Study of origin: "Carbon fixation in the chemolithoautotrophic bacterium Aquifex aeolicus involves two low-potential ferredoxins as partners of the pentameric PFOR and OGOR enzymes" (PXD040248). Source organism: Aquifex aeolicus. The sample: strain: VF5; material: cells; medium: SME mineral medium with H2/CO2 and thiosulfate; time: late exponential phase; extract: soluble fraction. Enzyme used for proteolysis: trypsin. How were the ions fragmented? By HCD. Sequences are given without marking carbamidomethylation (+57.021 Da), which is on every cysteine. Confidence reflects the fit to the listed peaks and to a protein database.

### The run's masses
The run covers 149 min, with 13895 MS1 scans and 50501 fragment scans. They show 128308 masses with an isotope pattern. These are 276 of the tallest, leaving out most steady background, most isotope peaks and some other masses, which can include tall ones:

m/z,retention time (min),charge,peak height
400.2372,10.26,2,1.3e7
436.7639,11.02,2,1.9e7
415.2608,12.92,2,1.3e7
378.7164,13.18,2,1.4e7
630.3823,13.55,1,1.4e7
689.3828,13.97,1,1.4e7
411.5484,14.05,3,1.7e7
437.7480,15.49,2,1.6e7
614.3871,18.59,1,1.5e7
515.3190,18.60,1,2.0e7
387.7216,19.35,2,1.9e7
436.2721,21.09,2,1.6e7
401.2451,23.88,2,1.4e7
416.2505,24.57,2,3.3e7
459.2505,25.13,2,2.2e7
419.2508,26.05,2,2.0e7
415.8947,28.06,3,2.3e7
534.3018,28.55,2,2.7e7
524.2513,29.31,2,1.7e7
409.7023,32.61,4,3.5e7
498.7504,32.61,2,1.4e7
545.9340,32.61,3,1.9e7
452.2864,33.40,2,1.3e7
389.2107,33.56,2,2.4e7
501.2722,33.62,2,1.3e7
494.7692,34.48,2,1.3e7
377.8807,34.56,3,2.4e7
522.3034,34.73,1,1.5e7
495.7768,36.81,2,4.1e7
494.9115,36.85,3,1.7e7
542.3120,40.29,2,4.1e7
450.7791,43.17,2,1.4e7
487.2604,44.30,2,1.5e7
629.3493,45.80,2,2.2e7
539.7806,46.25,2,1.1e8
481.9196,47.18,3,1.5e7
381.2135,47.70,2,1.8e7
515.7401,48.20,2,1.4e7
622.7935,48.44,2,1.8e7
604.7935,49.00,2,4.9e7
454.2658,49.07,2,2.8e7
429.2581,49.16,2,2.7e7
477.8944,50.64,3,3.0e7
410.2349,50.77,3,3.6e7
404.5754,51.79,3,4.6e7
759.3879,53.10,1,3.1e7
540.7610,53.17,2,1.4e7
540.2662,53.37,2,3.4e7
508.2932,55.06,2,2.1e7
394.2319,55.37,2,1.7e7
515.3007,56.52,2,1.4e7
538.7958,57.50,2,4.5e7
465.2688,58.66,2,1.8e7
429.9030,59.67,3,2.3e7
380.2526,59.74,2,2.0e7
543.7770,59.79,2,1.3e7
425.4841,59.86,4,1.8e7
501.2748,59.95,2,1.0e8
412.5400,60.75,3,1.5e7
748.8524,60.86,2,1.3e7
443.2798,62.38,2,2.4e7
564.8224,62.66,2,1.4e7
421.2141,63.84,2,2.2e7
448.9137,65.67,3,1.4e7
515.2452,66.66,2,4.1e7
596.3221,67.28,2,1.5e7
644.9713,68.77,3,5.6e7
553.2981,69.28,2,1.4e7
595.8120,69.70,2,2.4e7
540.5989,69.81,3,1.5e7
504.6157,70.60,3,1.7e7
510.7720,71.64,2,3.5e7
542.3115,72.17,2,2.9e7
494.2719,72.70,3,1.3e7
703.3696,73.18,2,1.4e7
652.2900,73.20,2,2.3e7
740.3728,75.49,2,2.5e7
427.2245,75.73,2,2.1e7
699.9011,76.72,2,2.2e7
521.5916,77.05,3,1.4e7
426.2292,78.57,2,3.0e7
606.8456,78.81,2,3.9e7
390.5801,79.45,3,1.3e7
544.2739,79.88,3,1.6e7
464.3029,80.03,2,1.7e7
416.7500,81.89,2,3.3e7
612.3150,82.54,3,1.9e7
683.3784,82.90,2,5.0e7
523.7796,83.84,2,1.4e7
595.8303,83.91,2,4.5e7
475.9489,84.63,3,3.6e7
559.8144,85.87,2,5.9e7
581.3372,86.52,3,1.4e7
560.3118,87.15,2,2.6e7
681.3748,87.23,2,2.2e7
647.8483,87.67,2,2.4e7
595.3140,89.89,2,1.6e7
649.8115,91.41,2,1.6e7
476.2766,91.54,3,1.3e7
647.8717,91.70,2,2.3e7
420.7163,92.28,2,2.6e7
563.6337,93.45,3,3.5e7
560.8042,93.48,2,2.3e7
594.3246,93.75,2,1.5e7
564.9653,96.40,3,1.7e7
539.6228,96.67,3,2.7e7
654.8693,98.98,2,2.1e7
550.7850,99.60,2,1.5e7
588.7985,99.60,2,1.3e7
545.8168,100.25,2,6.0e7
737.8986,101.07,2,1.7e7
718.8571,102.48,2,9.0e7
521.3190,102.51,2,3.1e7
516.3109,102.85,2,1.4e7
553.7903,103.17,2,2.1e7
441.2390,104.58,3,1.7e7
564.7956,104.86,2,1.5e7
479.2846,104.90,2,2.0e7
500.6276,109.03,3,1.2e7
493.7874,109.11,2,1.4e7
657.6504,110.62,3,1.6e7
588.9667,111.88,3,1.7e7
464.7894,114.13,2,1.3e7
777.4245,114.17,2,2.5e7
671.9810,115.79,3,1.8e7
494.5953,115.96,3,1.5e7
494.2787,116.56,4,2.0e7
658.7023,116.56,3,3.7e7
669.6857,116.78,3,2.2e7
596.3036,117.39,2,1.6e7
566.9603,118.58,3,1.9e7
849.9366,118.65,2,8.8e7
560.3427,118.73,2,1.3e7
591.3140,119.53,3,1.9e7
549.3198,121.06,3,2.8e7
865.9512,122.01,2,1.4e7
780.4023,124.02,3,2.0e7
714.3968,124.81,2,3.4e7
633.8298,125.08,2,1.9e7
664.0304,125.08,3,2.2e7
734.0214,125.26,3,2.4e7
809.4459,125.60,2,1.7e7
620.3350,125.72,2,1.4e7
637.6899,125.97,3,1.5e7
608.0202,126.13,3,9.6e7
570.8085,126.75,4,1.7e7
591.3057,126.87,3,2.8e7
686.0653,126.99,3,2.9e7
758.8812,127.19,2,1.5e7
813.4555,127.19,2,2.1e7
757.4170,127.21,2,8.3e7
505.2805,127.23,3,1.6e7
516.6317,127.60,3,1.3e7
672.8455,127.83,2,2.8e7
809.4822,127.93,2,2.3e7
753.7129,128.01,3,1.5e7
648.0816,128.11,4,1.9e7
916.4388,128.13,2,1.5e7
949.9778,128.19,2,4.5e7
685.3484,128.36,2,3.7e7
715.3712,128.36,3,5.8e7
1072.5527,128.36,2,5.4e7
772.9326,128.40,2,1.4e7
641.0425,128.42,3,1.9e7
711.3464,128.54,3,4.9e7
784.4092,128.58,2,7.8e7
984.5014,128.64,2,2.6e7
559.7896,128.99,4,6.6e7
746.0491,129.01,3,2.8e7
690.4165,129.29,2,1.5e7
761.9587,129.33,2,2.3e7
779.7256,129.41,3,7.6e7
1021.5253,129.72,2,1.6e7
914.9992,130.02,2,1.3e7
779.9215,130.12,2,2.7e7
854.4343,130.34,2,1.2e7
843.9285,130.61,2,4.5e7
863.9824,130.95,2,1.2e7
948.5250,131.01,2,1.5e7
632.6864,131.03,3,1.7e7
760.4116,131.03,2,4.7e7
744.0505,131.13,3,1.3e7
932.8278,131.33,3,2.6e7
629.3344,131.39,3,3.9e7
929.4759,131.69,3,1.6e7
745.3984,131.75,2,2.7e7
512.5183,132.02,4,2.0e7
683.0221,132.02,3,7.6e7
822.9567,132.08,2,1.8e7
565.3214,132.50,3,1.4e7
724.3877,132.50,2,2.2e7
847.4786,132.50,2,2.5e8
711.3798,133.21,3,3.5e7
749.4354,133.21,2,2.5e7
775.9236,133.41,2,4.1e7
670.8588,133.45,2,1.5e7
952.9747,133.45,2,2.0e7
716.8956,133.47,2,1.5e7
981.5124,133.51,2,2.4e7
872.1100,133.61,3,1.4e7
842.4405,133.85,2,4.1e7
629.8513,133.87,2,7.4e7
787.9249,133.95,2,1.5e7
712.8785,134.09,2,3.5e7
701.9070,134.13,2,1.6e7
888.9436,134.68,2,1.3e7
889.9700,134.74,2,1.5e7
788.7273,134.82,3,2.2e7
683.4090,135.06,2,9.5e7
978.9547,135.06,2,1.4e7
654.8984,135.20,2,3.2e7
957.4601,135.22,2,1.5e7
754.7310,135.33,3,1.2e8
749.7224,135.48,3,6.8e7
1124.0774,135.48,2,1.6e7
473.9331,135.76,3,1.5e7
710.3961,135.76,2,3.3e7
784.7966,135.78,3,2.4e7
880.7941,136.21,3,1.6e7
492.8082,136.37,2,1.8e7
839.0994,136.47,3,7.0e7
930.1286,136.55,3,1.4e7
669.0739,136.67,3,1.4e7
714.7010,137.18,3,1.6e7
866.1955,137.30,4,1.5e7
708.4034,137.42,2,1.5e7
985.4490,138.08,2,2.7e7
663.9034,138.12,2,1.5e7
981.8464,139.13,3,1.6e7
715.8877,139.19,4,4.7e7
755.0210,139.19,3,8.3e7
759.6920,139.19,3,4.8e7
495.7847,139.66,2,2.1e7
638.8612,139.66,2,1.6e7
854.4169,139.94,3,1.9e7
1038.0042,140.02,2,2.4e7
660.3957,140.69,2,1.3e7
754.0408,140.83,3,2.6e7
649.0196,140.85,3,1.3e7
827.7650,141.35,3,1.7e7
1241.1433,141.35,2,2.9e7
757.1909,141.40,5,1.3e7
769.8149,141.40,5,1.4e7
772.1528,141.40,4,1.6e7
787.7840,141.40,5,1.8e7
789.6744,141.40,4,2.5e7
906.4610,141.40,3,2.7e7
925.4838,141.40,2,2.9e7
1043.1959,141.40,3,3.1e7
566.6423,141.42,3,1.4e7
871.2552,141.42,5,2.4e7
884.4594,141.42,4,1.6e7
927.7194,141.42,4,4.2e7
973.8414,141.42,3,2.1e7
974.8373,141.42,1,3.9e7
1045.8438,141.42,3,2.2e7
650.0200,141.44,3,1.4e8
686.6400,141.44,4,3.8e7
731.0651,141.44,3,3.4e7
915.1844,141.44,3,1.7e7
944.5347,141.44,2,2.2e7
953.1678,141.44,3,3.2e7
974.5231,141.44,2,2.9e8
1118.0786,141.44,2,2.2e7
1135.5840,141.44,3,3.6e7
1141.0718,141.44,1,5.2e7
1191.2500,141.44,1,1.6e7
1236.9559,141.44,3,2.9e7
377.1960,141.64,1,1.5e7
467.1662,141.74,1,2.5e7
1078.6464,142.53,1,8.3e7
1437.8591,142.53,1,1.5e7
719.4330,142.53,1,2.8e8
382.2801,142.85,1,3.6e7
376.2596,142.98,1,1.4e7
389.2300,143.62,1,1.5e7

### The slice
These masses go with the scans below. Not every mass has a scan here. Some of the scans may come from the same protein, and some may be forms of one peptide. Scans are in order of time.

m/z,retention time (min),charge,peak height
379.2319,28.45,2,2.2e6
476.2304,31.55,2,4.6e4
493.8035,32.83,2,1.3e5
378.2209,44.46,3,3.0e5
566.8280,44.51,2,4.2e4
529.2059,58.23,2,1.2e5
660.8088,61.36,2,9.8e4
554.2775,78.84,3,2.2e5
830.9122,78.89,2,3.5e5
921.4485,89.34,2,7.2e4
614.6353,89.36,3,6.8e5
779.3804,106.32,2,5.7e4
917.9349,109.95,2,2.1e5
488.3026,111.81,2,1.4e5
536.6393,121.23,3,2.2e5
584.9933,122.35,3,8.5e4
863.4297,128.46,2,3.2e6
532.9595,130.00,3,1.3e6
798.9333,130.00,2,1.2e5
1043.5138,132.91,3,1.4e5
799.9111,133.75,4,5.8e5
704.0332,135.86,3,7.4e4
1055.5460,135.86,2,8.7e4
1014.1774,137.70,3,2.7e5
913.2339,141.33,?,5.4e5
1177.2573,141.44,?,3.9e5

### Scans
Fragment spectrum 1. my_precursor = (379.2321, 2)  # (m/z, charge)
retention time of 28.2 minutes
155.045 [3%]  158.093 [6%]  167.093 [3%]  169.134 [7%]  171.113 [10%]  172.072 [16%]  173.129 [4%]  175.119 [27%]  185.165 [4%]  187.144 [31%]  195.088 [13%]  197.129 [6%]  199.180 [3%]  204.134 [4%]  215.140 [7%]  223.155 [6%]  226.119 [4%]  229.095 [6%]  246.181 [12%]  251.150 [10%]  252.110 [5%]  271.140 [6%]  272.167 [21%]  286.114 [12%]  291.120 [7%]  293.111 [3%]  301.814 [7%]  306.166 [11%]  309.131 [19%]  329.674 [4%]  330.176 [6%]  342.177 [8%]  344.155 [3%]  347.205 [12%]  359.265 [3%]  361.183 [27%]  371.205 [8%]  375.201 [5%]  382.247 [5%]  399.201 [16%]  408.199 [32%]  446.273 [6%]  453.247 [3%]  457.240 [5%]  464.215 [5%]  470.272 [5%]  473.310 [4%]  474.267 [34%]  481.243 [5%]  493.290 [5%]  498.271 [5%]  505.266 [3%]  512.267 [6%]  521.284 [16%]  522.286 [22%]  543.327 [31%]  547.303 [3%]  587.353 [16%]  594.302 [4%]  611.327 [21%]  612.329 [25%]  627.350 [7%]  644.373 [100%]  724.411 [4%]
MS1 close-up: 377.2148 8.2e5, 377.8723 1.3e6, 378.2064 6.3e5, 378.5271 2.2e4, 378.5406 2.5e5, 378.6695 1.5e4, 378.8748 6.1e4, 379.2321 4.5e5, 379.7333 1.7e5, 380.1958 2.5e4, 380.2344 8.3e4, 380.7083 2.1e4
Putative peptide: LGNNLVK
Confidence in the match: 0.80
Competing matches: other - 0.20
Protein: Calcineurin-like phosphoesterase domain-containing protein (aq_684, O66909), if the peptide is right
Interpreted peaks:
  644.373 y6
  587.353 y5
  399.201 b4
  246.181 y2
  286.114 internal-GNN
  171.113 b2
  342.177 internal-NNL
  371.205 a4
  627.350 y6-NH3
  473.310 y4
  359.265 y3
Probable co-eluting peptide: HGNVIHLGER (3+, m/z 377.87): y1 175.119, b2 195.088, b3 309.131, y3 361.183, b4 408.199, y4 474.267, b5 521.284, y5 611.327, y6 724.411

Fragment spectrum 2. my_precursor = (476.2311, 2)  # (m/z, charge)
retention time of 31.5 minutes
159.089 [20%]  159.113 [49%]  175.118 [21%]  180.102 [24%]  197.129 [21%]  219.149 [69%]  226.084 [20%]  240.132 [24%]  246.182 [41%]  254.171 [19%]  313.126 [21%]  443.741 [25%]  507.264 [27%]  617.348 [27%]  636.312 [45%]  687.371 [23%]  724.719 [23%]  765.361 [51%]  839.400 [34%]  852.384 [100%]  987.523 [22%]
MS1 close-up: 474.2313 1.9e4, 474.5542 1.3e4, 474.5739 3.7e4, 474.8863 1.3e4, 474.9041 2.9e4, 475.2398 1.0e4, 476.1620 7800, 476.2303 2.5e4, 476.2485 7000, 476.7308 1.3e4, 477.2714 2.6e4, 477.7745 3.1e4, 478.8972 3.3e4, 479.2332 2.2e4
Putative peptide: VSEEFNAR
Confidence in the match: 0.99
Protein: tRNA pseudouridine synthase A (truA, O66953)
Interpreted peaks:
  852.384 y7
  765.361 y6
  159.113 a2
  636.312 y5
  507.264 y4
  175.118 y1

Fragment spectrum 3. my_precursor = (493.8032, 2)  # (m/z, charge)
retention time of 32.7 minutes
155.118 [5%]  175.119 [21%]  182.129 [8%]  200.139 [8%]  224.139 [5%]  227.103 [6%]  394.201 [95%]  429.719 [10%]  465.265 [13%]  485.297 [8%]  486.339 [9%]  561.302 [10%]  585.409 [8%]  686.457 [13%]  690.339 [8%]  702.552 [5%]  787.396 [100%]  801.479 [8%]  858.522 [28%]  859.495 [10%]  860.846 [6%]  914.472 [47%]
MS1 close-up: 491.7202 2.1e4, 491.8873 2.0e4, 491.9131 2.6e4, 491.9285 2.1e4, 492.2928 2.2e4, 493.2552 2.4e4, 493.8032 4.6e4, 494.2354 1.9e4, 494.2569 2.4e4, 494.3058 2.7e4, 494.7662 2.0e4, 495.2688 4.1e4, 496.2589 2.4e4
Putative peptide: KGDTVLVVR
Confidence in the match: 0.99
Protein: Large ribosomal subunit protein uL24 (rplX, O67569)
Interpreted peaks:
  175.119 y1
  686.457 y6
  486.339 y4
  801.479 y7
  585.409 y5

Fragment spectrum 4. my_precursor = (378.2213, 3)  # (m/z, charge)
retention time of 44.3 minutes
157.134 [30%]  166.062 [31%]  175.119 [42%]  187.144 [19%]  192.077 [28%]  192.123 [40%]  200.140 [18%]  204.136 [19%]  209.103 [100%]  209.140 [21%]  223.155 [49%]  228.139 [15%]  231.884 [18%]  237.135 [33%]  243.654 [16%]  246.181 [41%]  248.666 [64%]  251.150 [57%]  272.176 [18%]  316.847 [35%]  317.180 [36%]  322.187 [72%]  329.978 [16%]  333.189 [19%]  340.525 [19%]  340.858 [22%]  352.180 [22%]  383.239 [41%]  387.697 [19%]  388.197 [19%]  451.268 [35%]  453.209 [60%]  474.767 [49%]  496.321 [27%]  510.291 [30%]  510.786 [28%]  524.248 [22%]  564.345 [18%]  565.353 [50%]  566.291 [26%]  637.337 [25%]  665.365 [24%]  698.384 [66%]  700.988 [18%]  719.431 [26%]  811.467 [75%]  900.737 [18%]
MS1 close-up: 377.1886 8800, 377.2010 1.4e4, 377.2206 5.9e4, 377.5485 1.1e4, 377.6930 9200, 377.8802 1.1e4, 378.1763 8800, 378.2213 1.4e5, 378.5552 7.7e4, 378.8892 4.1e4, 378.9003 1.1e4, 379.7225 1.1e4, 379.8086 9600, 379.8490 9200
Putative peptide: IAHISDLHVK
Confidence in the match: 0.99
Protein: Calcineurin-like phosphoesterase domain-containing protein (aq_684, O66909)
Interpreted peaks:
  811.467 y7
  322.187 b3
  698.384 y6
  248.666 y4^2+
  453.209 internal-HISD
  474.767 y8^2+
  383.239 y3
  246.181 y2
  192.123 y3^2+
  317.180 y8^3+ iso1
  316.847 y8^3+
  510.291 y9^2+
  157.134 a2
  496.321 y4
  637.337 b6
  340.858 y9^3+ iso1
  340.525 y9^3+

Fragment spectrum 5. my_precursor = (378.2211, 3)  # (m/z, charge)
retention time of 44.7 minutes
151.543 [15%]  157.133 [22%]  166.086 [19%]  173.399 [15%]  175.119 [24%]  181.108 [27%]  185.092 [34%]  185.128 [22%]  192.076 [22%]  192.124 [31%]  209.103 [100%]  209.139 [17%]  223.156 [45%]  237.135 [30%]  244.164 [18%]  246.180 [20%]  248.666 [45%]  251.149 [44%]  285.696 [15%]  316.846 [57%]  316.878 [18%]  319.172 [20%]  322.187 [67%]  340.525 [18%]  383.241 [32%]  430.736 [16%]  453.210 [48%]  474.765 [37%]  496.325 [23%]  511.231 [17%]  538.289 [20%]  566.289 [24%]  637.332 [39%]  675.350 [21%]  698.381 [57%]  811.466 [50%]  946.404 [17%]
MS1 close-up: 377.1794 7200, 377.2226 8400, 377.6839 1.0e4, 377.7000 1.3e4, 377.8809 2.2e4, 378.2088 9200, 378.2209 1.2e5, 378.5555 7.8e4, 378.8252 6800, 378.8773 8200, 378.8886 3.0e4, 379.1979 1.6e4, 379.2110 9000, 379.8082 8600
Same precursor as scan 4 and at about the same time. Recurring here: that scan's y3^2+, y4, y4^2+, y6, y7, y8^2+, y8^3+ and y9^3+.
Putative peptide: IAHISDLHVK
Confidence in the match: 0.99
Protein: Calcineurin-like phosphoesterase domain-containing protein (aq_684, O66909)
Interpreted peaks:
  209.103 internal-AH
  322.187 b3
  316.846 y8^3+
  698.381 y6
  811.466 y7
  453.210 internal-HISD
  248.666 y4^2+
  223.156 internal-HI-CO
  251.149 internal-HI
  637.332 b6
  474.765 y8^2+
  383.241 y3
  192.124 y3^2+
  237.135 internal-HV
  181.108 internal-AH-CO
  496.325 y4
  185.128 b2
  157.133 a2
  246.180 y2
  319.172 b6^2+
  340.525 y9^3+
  209.139 internal-HV-CO

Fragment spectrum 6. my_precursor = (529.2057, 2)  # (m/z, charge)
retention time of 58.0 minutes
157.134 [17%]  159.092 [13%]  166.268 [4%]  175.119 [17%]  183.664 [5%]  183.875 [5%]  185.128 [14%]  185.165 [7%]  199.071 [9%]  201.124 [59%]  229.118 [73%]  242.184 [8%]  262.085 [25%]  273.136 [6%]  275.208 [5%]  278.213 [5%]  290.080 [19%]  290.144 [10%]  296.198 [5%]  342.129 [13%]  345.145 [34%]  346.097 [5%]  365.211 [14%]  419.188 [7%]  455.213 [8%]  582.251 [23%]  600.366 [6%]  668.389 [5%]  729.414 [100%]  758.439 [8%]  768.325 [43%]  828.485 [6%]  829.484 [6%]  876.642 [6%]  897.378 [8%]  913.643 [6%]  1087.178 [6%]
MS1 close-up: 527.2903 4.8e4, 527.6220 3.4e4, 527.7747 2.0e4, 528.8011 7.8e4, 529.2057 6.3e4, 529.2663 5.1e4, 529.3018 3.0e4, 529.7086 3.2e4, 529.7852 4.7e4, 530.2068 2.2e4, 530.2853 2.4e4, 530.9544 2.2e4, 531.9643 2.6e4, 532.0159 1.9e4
Putative peptide: CEWYEDR
Confidence in the match: 0.99
Protein: Calcineurin-like phosphoesterase domain-containing protein (aq_684, O66909)
Interpreted peaks:
  768.325 y5
  262.085 a2
  582.251 y4
  290.080 b2
  175.119 y1
  159.092 immonium W
  290.144 y2
  897.378 y6
  419.188 y3

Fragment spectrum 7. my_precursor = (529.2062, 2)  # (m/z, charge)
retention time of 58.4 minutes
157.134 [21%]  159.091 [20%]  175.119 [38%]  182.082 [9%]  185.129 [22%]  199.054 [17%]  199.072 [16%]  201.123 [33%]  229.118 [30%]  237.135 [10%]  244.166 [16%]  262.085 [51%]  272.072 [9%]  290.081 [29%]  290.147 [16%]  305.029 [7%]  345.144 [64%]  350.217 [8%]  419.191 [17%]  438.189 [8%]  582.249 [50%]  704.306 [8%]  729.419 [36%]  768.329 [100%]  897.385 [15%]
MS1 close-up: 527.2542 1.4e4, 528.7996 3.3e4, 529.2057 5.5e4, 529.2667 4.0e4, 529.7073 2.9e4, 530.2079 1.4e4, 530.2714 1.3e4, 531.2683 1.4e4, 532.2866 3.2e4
Same precursor as scan 6 and at about the same time. The peaks in common include scan 6's b2, y1, y2, y3, y4, y5 and y6.
Putative peptide: CEWYEDR
Confidence in the match: 0.99
Protein: Calcineurin-like phosphoesterase domain-containing protein (aq_684, O66909)
Interpreted peaks:
  768.329 y5
  262.085 a2
  582.249 y4
  175.119 y1
  290.081 b2
  159.091 immonium W
  419.191 y3
  290.147 y2
  897.385 y6
  272.072 b2-H2O

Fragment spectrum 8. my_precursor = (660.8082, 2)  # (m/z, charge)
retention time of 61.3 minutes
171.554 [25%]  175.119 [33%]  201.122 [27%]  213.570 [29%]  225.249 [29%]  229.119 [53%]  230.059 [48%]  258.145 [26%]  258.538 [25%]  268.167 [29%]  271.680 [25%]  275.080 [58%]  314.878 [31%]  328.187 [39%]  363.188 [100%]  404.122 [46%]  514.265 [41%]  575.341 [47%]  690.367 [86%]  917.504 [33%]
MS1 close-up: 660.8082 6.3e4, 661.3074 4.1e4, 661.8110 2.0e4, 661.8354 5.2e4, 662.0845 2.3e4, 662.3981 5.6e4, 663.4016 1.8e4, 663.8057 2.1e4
Putative peptide: CNENIDLVSEK
Confidence in the match: 0.99
Protein: Large ribosomal subunit protein uL24 (rplX, O67569)
Interpreted peaks:
  363.188 y3
  690.367 y6
  275.080 b2
  229.119 internal-ID
  575.341 y5
  404.122 b3
  328.187 internal-DLV
  917.504 y8
  201.122 internal-ID-CO
  258.145 y2-H2O

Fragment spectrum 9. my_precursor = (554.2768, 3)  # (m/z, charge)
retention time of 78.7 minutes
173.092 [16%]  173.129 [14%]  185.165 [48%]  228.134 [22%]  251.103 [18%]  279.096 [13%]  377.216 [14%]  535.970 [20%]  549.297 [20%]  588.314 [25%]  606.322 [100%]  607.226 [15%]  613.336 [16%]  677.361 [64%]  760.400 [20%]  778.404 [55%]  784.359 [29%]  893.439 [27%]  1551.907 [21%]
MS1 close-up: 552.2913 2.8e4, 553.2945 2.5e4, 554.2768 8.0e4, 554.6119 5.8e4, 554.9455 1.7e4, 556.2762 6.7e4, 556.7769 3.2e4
Putative peptide: LNETYYVTAGTATTR
Confidence in the match: 0.99
Protein: Calcineurin-like phosphoesterase domain-containing protein (aq_684, O66909)
Interpreted peaks:
  606.322 y6
  677.361 y7
  778.404 y8
  784.359 b6
  588.314 y6-H2O
  228.134 b2
  760.400 y8-H2O
  549.297 y5
  173.092 internal-TA
  377.216 y3

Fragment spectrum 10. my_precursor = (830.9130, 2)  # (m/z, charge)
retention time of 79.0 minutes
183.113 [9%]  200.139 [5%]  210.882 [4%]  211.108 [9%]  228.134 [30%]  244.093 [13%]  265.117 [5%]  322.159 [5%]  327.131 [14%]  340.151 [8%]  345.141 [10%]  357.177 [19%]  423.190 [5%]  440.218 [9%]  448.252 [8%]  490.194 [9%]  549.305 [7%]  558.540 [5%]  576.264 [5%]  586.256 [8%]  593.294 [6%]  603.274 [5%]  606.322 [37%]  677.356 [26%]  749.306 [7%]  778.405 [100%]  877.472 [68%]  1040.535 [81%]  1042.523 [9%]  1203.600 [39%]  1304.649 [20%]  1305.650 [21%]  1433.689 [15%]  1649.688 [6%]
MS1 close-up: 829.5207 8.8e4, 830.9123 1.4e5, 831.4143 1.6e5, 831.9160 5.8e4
Same neutral mass as scan 9, at another charge and at about the same time. Shared peaks include scan 9's b2, y5, y6, y7 and y8.
Putative peptide: LNETYYVTAGTATTR
Confidence in the match: 0.99
Protein: Calcineurin-like phosphoesterase domain-containing protein (aq_684, O66909)
Interpreted peaks:
  778.405 y8
  1040.535 y10
  877.472 y9
  1203.600 y11
  606.322 y6
  228.134 b2
  677.356 y7
  1305.650 y12 iso1
  1304.649 y12
  357.177 b3
  1433.689 y13
  327.131 internal-YY
  244.093 internal-NE
  345.141 internal-NET
  211.108 b2-NH3
  440.218 b4-H2O
  448.252 y4
  340.151 b3-NH3
  549.305 y5
  593.294 y11-H2O^2+
  265.117 internal-TY
  200.139 a2
  603.274 b5-H2O

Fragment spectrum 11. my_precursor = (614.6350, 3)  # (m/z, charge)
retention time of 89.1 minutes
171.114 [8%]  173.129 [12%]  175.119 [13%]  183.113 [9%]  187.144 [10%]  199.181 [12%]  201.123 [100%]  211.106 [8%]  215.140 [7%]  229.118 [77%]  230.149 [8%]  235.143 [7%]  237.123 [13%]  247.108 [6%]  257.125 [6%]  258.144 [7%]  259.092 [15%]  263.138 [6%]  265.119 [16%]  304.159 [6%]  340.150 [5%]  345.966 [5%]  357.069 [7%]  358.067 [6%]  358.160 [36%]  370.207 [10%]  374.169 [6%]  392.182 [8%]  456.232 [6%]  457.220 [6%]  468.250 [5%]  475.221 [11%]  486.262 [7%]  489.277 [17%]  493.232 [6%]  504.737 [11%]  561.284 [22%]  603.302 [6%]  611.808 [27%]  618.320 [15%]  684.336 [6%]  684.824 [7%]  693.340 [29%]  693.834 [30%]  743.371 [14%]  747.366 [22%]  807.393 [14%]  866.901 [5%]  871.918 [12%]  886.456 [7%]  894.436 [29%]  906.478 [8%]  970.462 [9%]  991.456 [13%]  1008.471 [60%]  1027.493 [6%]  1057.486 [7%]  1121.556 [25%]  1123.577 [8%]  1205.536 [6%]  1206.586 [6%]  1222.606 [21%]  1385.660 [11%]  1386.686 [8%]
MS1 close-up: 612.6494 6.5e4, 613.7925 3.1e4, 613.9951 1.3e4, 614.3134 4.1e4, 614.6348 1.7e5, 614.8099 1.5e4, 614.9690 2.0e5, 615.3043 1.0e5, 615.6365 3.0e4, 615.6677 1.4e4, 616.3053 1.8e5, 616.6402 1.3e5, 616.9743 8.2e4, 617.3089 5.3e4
Putative peptide: VEEVYTLNFEEGKER
Confidence in the match: 0.99
Protein: Calcineurin-like phosphoesterase domain-containing protein (aq_684, O66909)
Interpreted peaks:
  201.123 a2
  229.118 b2
  1008.471 y8
  358.160 b3
  693.340 y11^2+
  894.436 y7
  611.808 y10^2+
  1121.556 y9
  561.284 y9^2+
  747.366 y6
  1222.606 y10
  489.277 y4
  265.119 internal-YT
  259.092 internal-EE
  618.320 y5
  807.393 y13^2+
  175.119 y1
  237.123 internal-YT-CO
  991.456 y8-NH3
  871.918 y14^2+
  504.737 y8^2+
  1385.660 y11
  187.144 internal-TL-CO
  230.149 internal-KE-CO
  392.182 internal-EVY
  211.106 b2-H2O
  215.140 internal-TL
  258.144 internal-KE
  235.143 internal-VY-CO
  684.824 y11-NH3^2+
  263.138 internal-VY
  247.108 internal-YT-H2O
  1206.586 b10-H2O
  374.169 internal-EVY-H2O
  603.302 y10-NH3^2+
  684.336 y11-H2O^2+
  304.159 y2
  493.232 internal-EVYT
  340.150 b3-H2O

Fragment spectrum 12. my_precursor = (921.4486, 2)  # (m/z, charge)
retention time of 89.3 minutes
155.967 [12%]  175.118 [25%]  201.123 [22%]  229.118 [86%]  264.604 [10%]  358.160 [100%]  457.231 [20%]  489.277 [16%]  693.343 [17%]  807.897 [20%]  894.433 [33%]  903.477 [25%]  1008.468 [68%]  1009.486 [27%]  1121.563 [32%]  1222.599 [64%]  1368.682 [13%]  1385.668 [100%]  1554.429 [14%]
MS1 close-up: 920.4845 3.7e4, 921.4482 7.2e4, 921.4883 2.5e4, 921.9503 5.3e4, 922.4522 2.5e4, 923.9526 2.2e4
The same neutral mass as scan 11, at another charge and at about the same time. The peaks in common include scan 11's y1, y4, y7, y8, y9, y10, y11 and y11^2+.
Putative peptide: VEEVYTLNFEEGKER
Confidence in the match: 0.99
Protein: Calcineurin-like phosphoesterase domain-containing protein (aq_684, O66909)
Interpreted peaks:
  358.160 b3
  1385.668 y11
  229.118 b2
  1008.468 y8
  1222.599 y10
  894.433 y7
  1121.563 y9
  175.118 y1
  201.123 a2
  457.231 b4
  693.343 y11^2+
  489.277 y4

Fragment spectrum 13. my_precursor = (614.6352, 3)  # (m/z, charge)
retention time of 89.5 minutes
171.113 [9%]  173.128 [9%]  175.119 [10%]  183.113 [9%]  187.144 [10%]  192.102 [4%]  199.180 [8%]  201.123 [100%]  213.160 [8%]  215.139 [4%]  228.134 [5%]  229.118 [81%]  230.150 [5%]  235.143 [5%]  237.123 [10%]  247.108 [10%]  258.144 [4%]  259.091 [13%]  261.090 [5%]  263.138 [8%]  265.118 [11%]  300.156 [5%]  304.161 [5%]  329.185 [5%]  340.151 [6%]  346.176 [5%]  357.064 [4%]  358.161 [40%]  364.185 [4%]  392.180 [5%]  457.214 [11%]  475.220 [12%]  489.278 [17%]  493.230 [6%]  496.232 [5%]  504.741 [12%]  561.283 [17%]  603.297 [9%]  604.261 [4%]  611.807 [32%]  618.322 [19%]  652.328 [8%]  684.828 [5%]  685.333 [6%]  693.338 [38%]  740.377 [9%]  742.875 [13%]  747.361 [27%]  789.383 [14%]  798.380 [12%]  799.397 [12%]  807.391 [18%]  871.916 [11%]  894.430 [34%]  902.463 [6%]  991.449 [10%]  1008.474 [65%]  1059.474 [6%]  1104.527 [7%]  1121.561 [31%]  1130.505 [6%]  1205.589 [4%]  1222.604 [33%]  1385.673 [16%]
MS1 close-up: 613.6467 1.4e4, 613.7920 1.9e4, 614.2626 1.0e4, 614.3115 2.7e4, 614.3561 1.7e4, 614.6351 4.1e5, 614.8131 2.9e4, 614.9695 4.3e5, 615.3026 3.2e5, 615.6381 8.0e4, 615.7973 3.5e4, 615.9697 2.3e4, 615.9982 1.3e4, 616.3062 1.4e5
Same precursor as scan 11 and at about the same time. Shared peaks include scan 11's y9, y9^2+, y10, y10^2+, y11, y11^2+, y13^2+ and y14^2+.
Putative peptide: VEEVYTLNFEEGKER
Confidence in the match: 0.99
Protein: Calcineurin-like phosphoesterase domain-containing protein (aq_684, O66909)
Interpreted peaks:
  201.123 a2
  229.118 b2
  1008.474 y8
  358.161 b3
  693.338 y11^2+
  894.430 y7
  1222.604 y10
  611.807 y10^2+
  1121.561 y9
  747.361 y6
  618.322 y5
  807.391 y13^2+
  561.283 y9^2+
  489.278 y4
  1385.673 y11
  259.091 internal-EE
  742.875 y12^2+
  504.741 y8^2+
  265.118 internal-YT
  871.916 y14^2+
  175.119 y1
  237.123 internal-YT-CO
  247.108 internal-YT-H2O
  187.144 internal-TL-CO
  991.449 y8-NH3
  603.297 y10-NH3^2+
  263.138 internal-VY
  1104.527 y9-NH3
  493.230 internal-EVYT
  340.151 b3-H2O
  685.333 y11-NH3^2+ iso1
  496.232 y8-NH3^2+
  230.150 internal-KE-CO
  346.176 internal-VYT-H2O
  684.828 y11-NH3^2+
  228.134 internal-LN
  304.161 y2
  235.143 internal-VY-CO
  329.185 internal-TLN
  392.180 internal-EVY
  1205.589 y10-NH3
  258.144 internal-KE
  364.185 internal-VYT
  215.139 internal-TL

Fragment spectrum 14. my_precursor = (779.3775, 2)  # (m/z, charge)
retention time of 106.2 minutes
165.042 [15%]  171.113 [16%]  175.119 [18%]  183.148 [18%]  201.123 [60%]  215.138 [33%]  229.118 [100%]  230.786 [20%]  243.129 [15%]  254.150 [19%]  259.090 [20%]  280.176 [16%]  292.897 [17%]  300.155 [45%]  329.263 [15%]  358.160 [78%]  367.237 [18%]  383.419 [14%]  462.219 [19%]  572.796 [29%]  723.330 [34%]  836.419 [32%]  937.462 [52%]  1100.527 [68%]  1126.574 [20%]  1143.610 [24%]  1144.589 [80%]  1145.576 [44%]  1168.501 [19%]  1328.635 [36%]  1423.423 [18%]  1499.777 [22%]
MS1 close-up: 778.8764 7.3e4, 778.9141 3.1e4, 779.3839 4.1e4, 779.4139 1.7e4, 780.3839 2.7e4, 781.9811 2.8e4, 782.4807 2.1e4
Putative peptide: VEEVYTLNFEEGK picked at isotope +1
Confidence in the match: 0.99
Protein: Calcineurin-like phosphoesterase domain-containing protein (aq_684, O66909)
Interpreted peaks:
  229.118 b2
  358.160 b3
  1100.527 y9
  201.123 a2
  937.462 y8
  1328.635 y11
  723.330 y6
  215.138 internal-TL
  836.419 y7
  259.090 internal-EE
  462.219 y4

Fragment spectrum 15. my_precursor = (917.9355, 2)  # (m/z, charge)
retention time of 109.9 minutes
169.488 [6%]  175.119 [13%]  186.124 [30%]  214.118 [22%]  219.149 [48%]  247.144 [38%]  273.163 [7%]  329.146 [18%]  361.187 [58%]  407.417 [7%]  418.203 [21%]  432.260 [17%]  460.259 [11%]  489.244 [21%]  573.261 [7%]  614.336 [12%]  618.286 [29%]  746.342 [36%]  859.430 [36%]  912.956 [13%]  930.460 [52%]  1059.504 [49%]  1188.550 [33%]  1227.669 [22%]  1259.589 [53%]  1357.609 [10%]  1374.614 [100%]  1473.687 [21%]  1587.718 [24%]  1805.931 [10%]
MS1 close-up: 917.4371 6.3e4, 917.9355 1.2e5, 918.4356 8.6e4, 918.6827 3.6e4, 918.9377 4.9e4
Putative peptide: unknown
Several fragments fit a peptide of similar m/z: FVNVDAEEALQEANER (2+, m/z 917.44): y1 175.119, b2 247.144, b3 361.187, y3 418.203, b4 460.259, y4 489.244, y5 618.286, y6 746.342, y7 859.430, y8 930.460, y9 1059.504, y10 1188.550, y11 1259.589, y12 1374.614, y13 1473.687, y14 1587.718

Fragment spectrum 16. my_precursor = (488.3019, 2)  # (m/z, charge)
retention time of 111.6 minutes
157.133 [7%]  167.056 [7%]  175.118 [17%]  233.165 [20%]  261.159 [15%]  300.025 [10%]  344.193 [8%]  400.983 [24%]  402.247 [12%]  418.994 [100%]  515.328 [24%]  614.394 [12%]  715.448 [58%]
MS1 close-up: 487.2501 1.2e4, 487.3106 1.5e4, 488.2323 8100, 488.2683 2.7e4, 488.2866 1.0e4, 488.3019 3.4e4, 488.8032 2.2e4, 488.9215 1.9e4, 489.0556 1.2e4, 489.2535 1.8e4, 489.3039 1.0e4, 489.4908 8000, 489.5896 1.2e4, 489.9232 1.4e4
Putative peptide: IFTVIGLGR
Confidence in the match: 0.99
Protein: TrkA family potassium uptake protein (aq_1503, O67473)
Interpreted peaks:
  715.448 y7
  515.328 y5
  233.165 a2
  175.118 y1
  261.159 b2
  614.394 y6
  402.247 y4
  344.193 b3-H2O

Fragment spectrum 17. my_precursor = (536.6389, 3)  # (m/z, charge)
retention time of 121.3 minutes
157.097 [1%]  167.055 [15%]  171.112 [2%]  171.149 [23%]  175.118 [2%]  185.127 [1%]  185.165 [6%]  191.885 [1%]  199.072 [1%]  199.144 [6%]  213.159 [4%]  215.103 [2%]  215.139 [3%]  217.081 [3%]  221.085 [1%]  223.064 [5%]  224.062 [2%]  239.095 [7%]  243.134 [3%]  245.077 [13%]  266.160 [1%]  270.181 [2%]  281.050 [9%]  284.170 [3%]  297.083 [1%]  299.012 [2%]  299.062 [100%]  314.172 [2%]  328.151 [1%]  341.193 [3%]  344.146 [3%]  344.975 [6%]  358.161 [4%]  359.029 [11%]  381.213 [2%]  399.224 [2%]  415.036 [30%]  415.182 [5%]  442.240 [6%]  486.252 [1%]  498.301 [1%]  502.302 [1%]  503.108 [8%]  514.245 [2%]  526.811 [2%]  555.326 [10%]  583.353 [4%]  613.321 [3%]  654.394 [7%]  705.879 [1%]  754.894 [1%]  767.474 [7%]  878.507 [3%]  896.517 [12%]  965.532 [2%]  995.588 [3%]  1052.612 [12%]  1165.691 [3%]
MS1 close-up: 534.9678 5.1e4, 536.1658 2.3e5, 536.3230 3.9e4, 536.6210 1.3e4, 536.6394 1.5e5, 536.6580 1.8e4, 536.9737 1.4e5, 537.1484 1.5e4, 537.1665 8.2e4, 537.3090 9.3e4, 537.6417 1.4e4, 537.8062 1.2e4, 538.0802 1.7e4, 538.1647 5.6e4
Putative peptide: VVDELGVELVLTGHK
Confidence in the match: 0.99
Protein: Calcineurin-like phosphoesterase domain-containing protein (aq_684, O66909)
Interpreted peaks:
  171.149 a2
  1052.612 y10
  896.517 y8
  555.326 y5
  767.474 y7
  654.394 y6
  442.240 y4
  199.144 b2
  415.182 internal-DELG
  358.161 internal-DEL
  583.353 y11^2+
  344.146 internal-VDE
  995.588 y9
  878.507 y8-H2O
  284.170 y2
  341.193 y3
  1165.691 y11
  613.321 b6
  526.811 y10^2+
  270.181 internal-LGV
  314.172 b3
  399.224 internal-ELGV
  266.160 y2-H2O
  498.301 y9^2+

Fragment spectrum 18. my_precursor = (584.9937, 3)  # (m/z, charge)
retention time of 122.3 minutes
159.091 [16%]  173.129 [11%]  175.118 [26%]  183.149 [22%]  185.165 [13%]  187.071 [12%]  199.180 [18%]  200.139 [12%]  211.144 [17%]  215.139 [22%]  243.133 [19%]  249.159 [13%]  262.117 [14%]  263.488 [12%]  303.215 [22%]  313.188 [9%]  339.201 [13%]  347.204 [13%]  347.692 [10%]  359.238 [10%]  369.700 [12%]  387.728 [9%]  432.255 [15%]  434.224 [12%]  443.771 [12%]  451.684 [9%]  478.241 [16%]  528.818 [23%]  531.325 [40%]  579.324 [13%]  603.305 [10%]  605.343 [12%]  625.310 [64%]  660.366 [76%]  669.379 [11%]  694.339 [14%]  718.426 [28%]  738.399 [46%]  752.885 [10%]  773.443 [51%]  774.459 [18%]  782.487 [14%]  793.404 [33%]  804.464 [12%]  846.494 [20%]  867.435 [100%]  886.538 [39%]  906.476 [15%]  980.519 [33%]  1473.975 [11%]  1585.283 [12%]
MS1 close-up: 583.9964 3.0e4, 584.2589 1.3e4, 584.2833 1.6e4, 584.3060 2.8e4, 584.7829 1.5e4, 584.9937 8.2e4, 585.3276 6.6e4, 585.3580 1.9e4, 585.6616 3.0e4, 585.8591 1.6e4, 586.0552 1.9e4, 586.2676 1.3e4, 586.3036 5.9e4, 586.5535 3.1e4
Putative peptide: RAYSFLELIEVEKR
Confidence in the match: 0.99
Protein: Calcineurin-like phosphoesterase domain-containing protein (aq_684, O66909)
Interpreted peaks:
  867.435 b7
  660.366 y5
  625.310 b5
  773.443 y6
  738.399 b6
  531.325 y4
  886.538 y7
  980.519 b8
  175.118 y1
  303.215 y2
  215.139 internal-LE-CO
  243.133 internal-LE
  478.241 b4
  432.255 y3
  579.324 parent-NH3^3+
  434.224 b7^2+
  369.700 b6^2+
  443.771 y7^2+
  603.305 b10-NH3^2+

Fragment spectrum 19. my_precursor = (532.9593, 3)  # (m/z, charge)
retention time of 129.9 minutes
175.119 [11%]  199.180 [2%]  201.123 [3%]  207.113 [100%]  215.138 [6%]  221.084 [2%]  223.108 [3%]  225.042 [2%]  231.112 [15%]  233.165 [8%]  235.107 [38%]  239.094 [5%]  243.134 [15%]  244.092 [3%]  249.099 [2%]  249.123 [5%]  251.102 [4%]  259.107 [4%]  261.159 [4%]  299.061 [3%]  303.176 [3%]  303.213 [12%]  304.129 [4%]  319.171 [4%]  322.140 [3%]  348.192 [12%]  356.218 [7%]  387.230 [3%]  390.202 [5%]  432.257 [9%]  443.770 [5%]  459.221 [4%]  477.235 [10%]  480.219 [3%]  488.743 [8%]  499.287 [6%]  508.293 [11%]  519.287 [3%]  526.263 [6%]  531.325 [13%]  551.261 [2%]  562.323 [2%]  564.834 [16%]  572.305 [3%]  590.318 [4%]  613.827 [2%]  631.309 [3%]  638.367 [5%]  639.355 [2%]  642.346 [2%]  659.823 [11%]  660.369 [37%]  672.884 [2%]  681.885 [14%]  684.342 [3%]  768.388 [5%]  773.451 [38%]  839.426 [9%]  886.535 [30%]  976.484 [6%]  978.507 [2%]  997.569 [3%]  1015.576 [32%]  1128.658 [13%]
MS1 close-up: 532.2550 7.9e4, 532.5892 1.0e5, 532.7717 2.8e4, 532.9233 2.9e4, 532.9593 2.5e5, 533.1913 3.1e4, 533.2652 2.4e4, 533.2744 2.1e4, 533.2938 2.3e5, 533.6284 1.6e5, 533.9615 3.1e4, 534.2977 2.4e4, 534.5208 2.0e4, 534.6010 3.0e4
Compared with scan 18, the neutral mass is about 156.10 Da lighter. The peaks in common include that scan's y1, y2, y3, y4, y5, y6, y7 and y7^2+. Shifted by that mass: that scan's b4 to 322.140 (b3 here).
Putative peptide: AYSFLELIEVEKR
Confidence in the match: 0.99
Protein: Calcineurin-like phosphoesterase domain-containing protein (aq_684, O66909)
Interpreted peaks:
  207.113 a2
  235.107 b2
  773.451 y6
  660.369 y5
  1015.576 y8
  886.535 y7
  564.834 y9^2+
  243.134 internal-LE
  681.885 y11^2+
  531.325 y4
  1128.658 y9
  303.213 y2
  348.192 internal-SFL
  508.293 y8^2+
  175.119 y1
  477.235 internal-SFLE
  432.257 y3
  233.165 internal-FL-CO
  356.218 internal-LEL
  215.138 internal-LE-CO
  499.287 y8-H2O^2+
  638.367 y10^2+
  390.202 internal-FLE
  443.770 y7^2+
  251.102 internal-YS
  261.159 internal-FL
  304.129 b3-H2O
  223.108 internal-YS-CO
  322.140 b3
  997.569 y8-H2O
  387.230 y6^2+
  672.884 y11-H2O^2+
Probable co-eluting peptide: EFGGEVHAEISYTR (3+, m/z 532.25): y4 526.263, y6 768.388, y7 839.426, y8 976.484

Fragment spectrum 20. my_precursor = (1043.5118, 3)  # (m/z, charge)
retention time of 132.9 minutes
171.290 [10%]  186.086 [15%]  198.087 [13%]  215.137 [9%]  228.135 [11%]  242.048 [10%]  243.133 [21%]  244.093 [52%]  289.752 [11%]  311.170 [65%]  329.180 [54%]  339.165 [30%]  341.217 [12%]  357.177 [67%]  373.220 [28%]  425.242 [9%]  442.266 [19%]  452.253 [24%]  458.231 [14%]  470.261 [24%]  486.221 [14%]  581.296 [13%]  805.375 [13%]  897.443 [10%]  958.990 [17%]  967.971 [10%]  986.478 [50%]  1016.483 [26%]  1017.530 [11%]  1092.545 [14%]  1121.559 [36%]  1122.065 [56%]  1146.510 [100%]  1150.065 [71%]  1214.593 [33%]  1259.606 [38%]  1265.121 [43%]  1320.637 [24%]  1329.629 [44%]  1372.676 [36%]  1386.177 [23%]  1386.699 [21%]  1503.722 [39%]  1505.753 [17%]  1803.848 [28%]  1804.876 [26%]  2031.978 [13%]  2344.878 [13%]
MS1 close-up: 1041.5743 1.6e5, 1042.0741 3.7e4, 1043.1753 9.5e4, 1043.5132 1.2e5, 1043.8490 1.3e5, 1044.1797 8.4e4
Putative peptide: EGGIIETEGPIDISNVMLICPNCNKPTR picked at isotope +1
Confidence in the match: 0.99
Protein: Large ribosomal subunit protein uL24 (rplX, O67569)
Interpreted peaks:
  1146.510 y9
  1150.065 y20^2+
  357.177 b4
  1122.065 y19^2+ iso1
  329.180 a4
  244.093 b3
  986.478 y8
  1329.629 y23^2+
  1265.121 y22^2+
  1503.722 y12
  1259.606 y10
  1121.559 y19^2+
  1372.676 y11
  1214.593 y21^2+
  339.165 b4-H2O
  373.220 y3
  1803.848 y15
  1016.483 y17^2+
  470.261 b5
  452.253 b5-H2O
  1320.637 y23-H2O^2+
  1386.177 y24^2+
  243.133 internal-IE
  442.266 a5
  958.990 y16^2+
  581.296 b6-H2O
  2031.978 y17
  341.217 internal-GGII
  228.135 internal-GGI
  215.137 internal-IE-CO

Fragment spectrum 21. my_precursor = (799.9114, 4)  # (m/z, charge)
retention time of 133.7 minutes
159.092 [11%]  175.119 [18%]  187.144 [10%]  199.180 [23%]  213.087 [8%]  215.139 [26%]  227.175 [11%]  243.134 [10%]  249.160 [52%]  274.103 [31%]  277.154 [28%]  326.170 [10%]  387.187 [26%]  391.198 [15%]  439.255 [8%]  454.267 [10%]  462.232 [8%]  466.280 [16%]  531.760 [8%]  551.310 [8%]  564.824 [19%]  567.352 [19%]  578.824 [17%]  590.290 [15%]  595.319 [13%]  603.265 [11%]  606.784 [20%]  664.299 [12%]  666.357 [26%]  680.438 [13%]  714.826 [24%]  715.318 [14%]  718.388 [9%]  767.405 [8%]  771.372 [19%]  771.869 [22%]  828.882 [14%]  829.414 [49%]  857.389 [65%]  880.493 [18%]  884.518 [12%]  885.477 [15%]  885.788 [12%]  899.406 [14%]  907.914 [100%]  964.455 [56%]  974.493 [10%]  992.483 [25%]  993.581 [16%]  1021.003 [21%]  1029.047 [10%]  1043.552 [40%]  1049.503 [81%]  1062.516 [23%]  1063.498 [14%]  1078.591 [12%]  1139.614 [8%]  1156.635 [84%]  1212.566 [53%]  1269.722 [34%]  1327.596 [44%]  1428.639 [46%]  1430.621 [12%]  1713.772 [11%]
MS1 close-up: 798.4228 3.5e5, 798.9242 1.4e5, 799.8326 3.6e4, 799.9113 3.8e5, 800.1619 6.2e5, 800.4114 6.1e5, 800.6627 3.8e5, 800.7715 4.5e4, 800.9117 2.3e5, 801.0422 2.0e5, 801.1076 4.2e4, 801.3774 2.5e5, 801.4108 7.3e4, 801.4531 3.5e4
Putative peptide: YLNAQKPDLLIITGDLTDYGYYAEYKR
Confidence in the match: 0.99
Protein: Calcineurin-like phosphoesterase domain-containing protein (aq_684, O66909)
Interpreted peaks:
  907.914 y15^2+
  1156.635 b10
  1049.503 y8
  857.389 y14^2+
  964.455 y16^2+
  1212.566 y9
  249.160 a2
  829.414 y6
  1428.639 y11
  1327.596 y10
  1043.552 b9
  1269.722 b11
  274.103 internal-TGD
  277.154 b2
  387.187 internal-ITGD
  666.357 y5
  215.139 internal-IT
  992.483 y7
  714.826 y11^2+
  199.180 internal-LL-CO
  771.869 y12^2+ iso1
  1021.003 y17^2+
  606.784 y9^2+
  771.372 y12^2+
  175.119 y1
  578.824 b10^2+
  466.280 y3
  590.290 b5
  391.198 b3
  828.882 y13^2+
  899.406 y15-NH3^2+
  595.319 y4
  664.299 y10^2+
  227.175 internal-LL
  1713.772 y14
  454.267 internal-KPDL
  187.144 internal-IT-CO
  326.170 internal-PDL
  718.388 b6
  1139.614 b10-NH3
  213.087 internal-PD
  462.232 b4
  439.255 internal-PDLL

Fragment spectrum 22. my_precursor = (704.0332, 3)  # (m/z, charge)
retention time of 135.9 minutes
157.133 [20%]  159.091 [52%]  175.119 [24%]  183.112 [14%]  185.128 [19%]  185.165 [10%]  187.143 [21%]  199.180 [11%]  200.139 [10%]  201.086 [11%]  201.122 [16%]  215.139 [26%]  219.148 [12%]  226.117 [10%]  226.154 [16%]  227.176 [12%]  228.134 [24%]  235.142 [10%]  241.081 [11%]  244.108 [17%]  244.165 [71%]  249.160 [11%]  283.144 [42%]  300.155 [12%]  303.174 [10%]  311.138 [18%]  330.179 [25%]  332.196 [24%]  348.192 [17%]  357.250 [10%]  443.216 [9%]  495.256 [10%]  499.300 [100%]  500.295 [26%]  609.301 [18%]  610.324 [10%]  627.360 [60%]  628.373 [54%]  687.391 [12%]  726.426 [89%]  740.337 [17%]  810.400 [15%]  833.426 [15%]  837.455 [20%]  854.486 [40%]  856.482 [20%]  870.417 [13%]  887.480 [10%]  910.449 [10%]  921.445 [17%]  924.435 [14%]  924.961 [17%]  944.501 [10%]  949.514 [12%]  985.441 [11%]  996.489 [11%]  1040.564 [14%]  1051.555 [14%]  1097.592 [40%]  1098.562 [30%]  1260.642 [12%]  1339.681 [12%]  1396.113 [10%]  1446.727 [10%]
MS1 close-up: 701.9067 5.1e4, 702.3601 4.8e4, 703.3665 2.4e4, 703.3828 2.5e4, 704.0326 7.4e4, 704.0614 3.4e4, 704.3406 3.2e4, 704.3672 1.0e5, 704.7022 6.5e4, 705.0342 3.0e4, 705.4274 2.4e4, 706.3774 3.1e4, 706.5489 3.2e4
Putative peptide: LAFVGTNFYGWQVQPNLR
Confidence in the match: 0.99
Protein: tRNA pseudouridine synthase A (truA, O66953)
Interpreted peaks:
  499.300 y4
  726.426 y6
  627.360 y5
  159.091 immonium W
  283.144 internal-FY-CO
  1097.592 y9
  854.486 y7
  332.196 b3
  175.119 y1
  228.134 internal-QV
  157.133 a2
  837.455 y7-NH3
  185.128 b2
  311.138 internal-FY
  244.108 internal-GW
  833.426 b8-NH3
  1040.564 y8
  1260.642 y10
  996.489 b9-NH3
  200.139 internal-QV-CO
  226.117 internal-QP
  610.324 y5-NH3

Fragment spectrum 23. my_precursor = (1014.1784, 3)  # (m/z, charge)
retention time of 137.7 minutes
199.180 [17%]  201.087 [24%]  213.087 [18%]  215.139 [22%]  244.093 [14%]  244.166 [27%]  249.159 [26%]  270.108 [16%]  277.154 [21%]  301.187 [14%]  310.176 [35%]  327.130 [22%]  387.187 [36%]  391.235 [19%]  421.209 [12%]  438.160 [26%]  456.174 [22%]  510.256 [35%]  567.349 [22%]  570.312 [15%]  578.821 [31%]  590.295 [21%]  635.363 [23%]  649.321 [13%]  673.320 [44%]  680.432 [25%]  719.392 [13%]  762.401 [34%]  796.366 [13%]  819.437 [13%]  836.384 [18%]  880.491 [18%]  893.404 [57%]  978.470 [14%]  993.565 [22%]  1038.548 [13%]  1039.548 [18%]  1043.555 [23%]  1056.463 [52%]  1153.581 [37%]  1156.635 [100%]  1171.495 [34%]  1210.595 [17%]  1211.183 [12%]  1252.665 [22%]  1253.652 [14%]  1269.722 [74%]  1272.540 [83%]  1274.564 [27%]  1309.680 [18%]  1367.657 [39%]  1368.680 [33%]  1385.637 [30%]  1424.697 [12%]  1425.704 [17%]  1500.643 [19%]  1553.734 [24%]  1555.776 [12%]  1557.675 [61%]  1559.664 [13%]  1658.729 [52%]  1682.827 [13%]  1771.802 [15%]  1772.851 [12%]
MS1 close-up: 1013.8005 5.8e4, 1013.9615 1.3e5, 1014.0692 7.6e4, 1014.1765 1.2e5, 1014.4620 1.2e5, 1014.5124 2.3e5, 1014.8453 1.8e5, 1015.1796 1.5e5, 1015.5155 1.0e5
Against scan 21, this peptide measures about 156.10 Da lighter. Shared peaks include scan 21's b2, b5, b9, b10, b10^2+ and b11. Shifted by that mass: that scan's y3 to 310.176 (y2 here), y5 to 510.256 (y4 here), y6 to 673.320 (y5 here), y7 to 836.384 (y6 here), y8 to 893.404 (y7 here).
Putative peptide: YLNAQKPDLLIITGDLTDYGYYAEYK
Confidence in the match: 0.99
Protein: Calcineurin-like phosphoesterase domain-containing protein (aq_684, O66909)
Interpreted peaks:
  1156.635 b10
  1272.540 y10
  1269.722 b11
  1557.675 y13
  893.404 y7
  1658.729 y14
  1056.463 y8
  673.320 y5
  387.187 internal-ITGD
  310.176 y2
  510.256 y4
  1171.495 y9
  578.821 b10^2+
  1385.637 y11
  249.159 a2
  201.087 internal-AE
  635.363 b11^2+
  1043.555 b9
  215.139 internal-IT
  590.295 b5
  277.154 b2
  1500.643 y12
  836.384 y6
  213.087 internal-PD
  1771.802 y15
  570.312 b10-NH3^2+
  421.209 y3-H2O

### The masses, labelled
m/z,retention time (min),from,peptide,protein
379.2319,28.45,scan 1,LGNNLVK (uncertain),"Calcineurin-like phosphoesterase domain-containing protein (O66909), if the peptide is right"
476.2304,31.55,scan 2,VSEEFNAR,truA
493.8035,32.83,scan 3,KGDTVLVVR,rplX
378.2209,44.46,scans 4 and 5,IAHISDLHVK,Calcineurin-like phosphoesterase domain-containing protein (O66909)
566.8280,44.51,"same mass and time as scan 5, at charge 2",IAHISDLHVK,Calcineurin-like phosphoesterase domain-containing protein (O66909)
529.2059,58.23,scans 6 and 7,CEWYEDR,Calcineurin-like phosphoesterase domain-containing protein (O66909)
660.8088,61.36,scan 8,CNENIDLVSEK,rplX
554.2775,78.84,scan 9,LNETYYVTAGTATTR,Calcineurin-like phosphoesterase domain-containing protein (O66909)
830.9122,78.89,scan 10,LNETYYVTAGTATTR,Calcineurin-like phosphoesterase domain-containing protein (O66909)
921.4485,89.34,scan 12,VEEVYTLNFEEGKER,Calcineurin-like phosphoesterase domain-containing protein (O66909)
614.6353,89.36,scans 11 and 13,VEEVYTLNFEEGKER,Calcineurin-like phosphoesterase domain-containing protein (O66909)
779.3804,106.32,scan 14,VEEVYTLNFEEGK picked at isotope +1,Calcineurin-like phosphoesterase domain-containing protein (O66909)
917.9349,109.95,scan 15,unlabelled,-
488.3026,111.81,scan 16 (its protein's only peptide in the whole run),IFTVIGLGR,TrkA family potassium uptake protein (O67473) (rests on one peptide)
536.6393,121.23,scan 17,VVDELGVELVLTGHK,Calcineurin-like phosphoesterase domain-containing protein (O66909)
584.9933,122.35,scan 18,RAYSFLELIEVEKR,Calcineurin-like phosphoesterase domain-containing protein (O66909)
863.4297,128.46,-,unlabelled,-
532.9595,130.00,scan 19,AYSFLELIEVEKR,Calcineurin-like phosphoesterase domain-containing protein (O66909)
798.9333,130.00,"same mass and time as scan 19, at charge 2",AYSFLELIEVEKR,Calcineurin-like phosphoesterase domain-containing protein (O66909)
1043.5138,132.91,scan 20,EGGIIETEGPIDISNVMLICPNCNKPTR picked at isotope +1,rplX
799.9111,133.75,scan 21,YLNAQKPDLLIITGDLTDYGYYAEYKR,Calcineurin-like phosphoesterase domain-containing protein (O66909)
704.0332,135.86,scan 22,LAFVGTNFYGWQVQPNLR,truA
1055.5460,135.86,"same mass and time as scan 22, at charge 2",LAFVGTNFYGWQVQPNLR,truA
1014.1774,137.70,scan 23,YLNAQKPDLLIITGDLTDYGYYAEYK,Calcineurin-like phosphoesterase domain-containing protein (O66909)
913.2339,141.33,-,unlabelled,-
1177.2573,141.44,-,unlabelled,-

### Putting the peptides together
- Scans 2 and 22: 2 peptides of tRNA pseudouridine synthase A (truA, O66953). These scans cover residues 8-25 and 95-102 of its 241 residues.
- Scans 3, 8 and 20: 3 peptides of Large ribosomal subunit protein uL24 (rplX, O67569). These scans cover residues 8-16, 69-96 and 117-127 of its 132 residues.
- Scans 4, 5, 6, 7, 9, 10, 11, 12, 13, 14, 17, 18, 19, 21 and 23: 10 peptides of Calcineurin-like phosphoesterase domain-containing protein (aq_684, O66909). These scans cover residues 3-19, 27-66, 166-180, 188-202 and 235-249 of its 249 residues. Scan 1 may belong here too.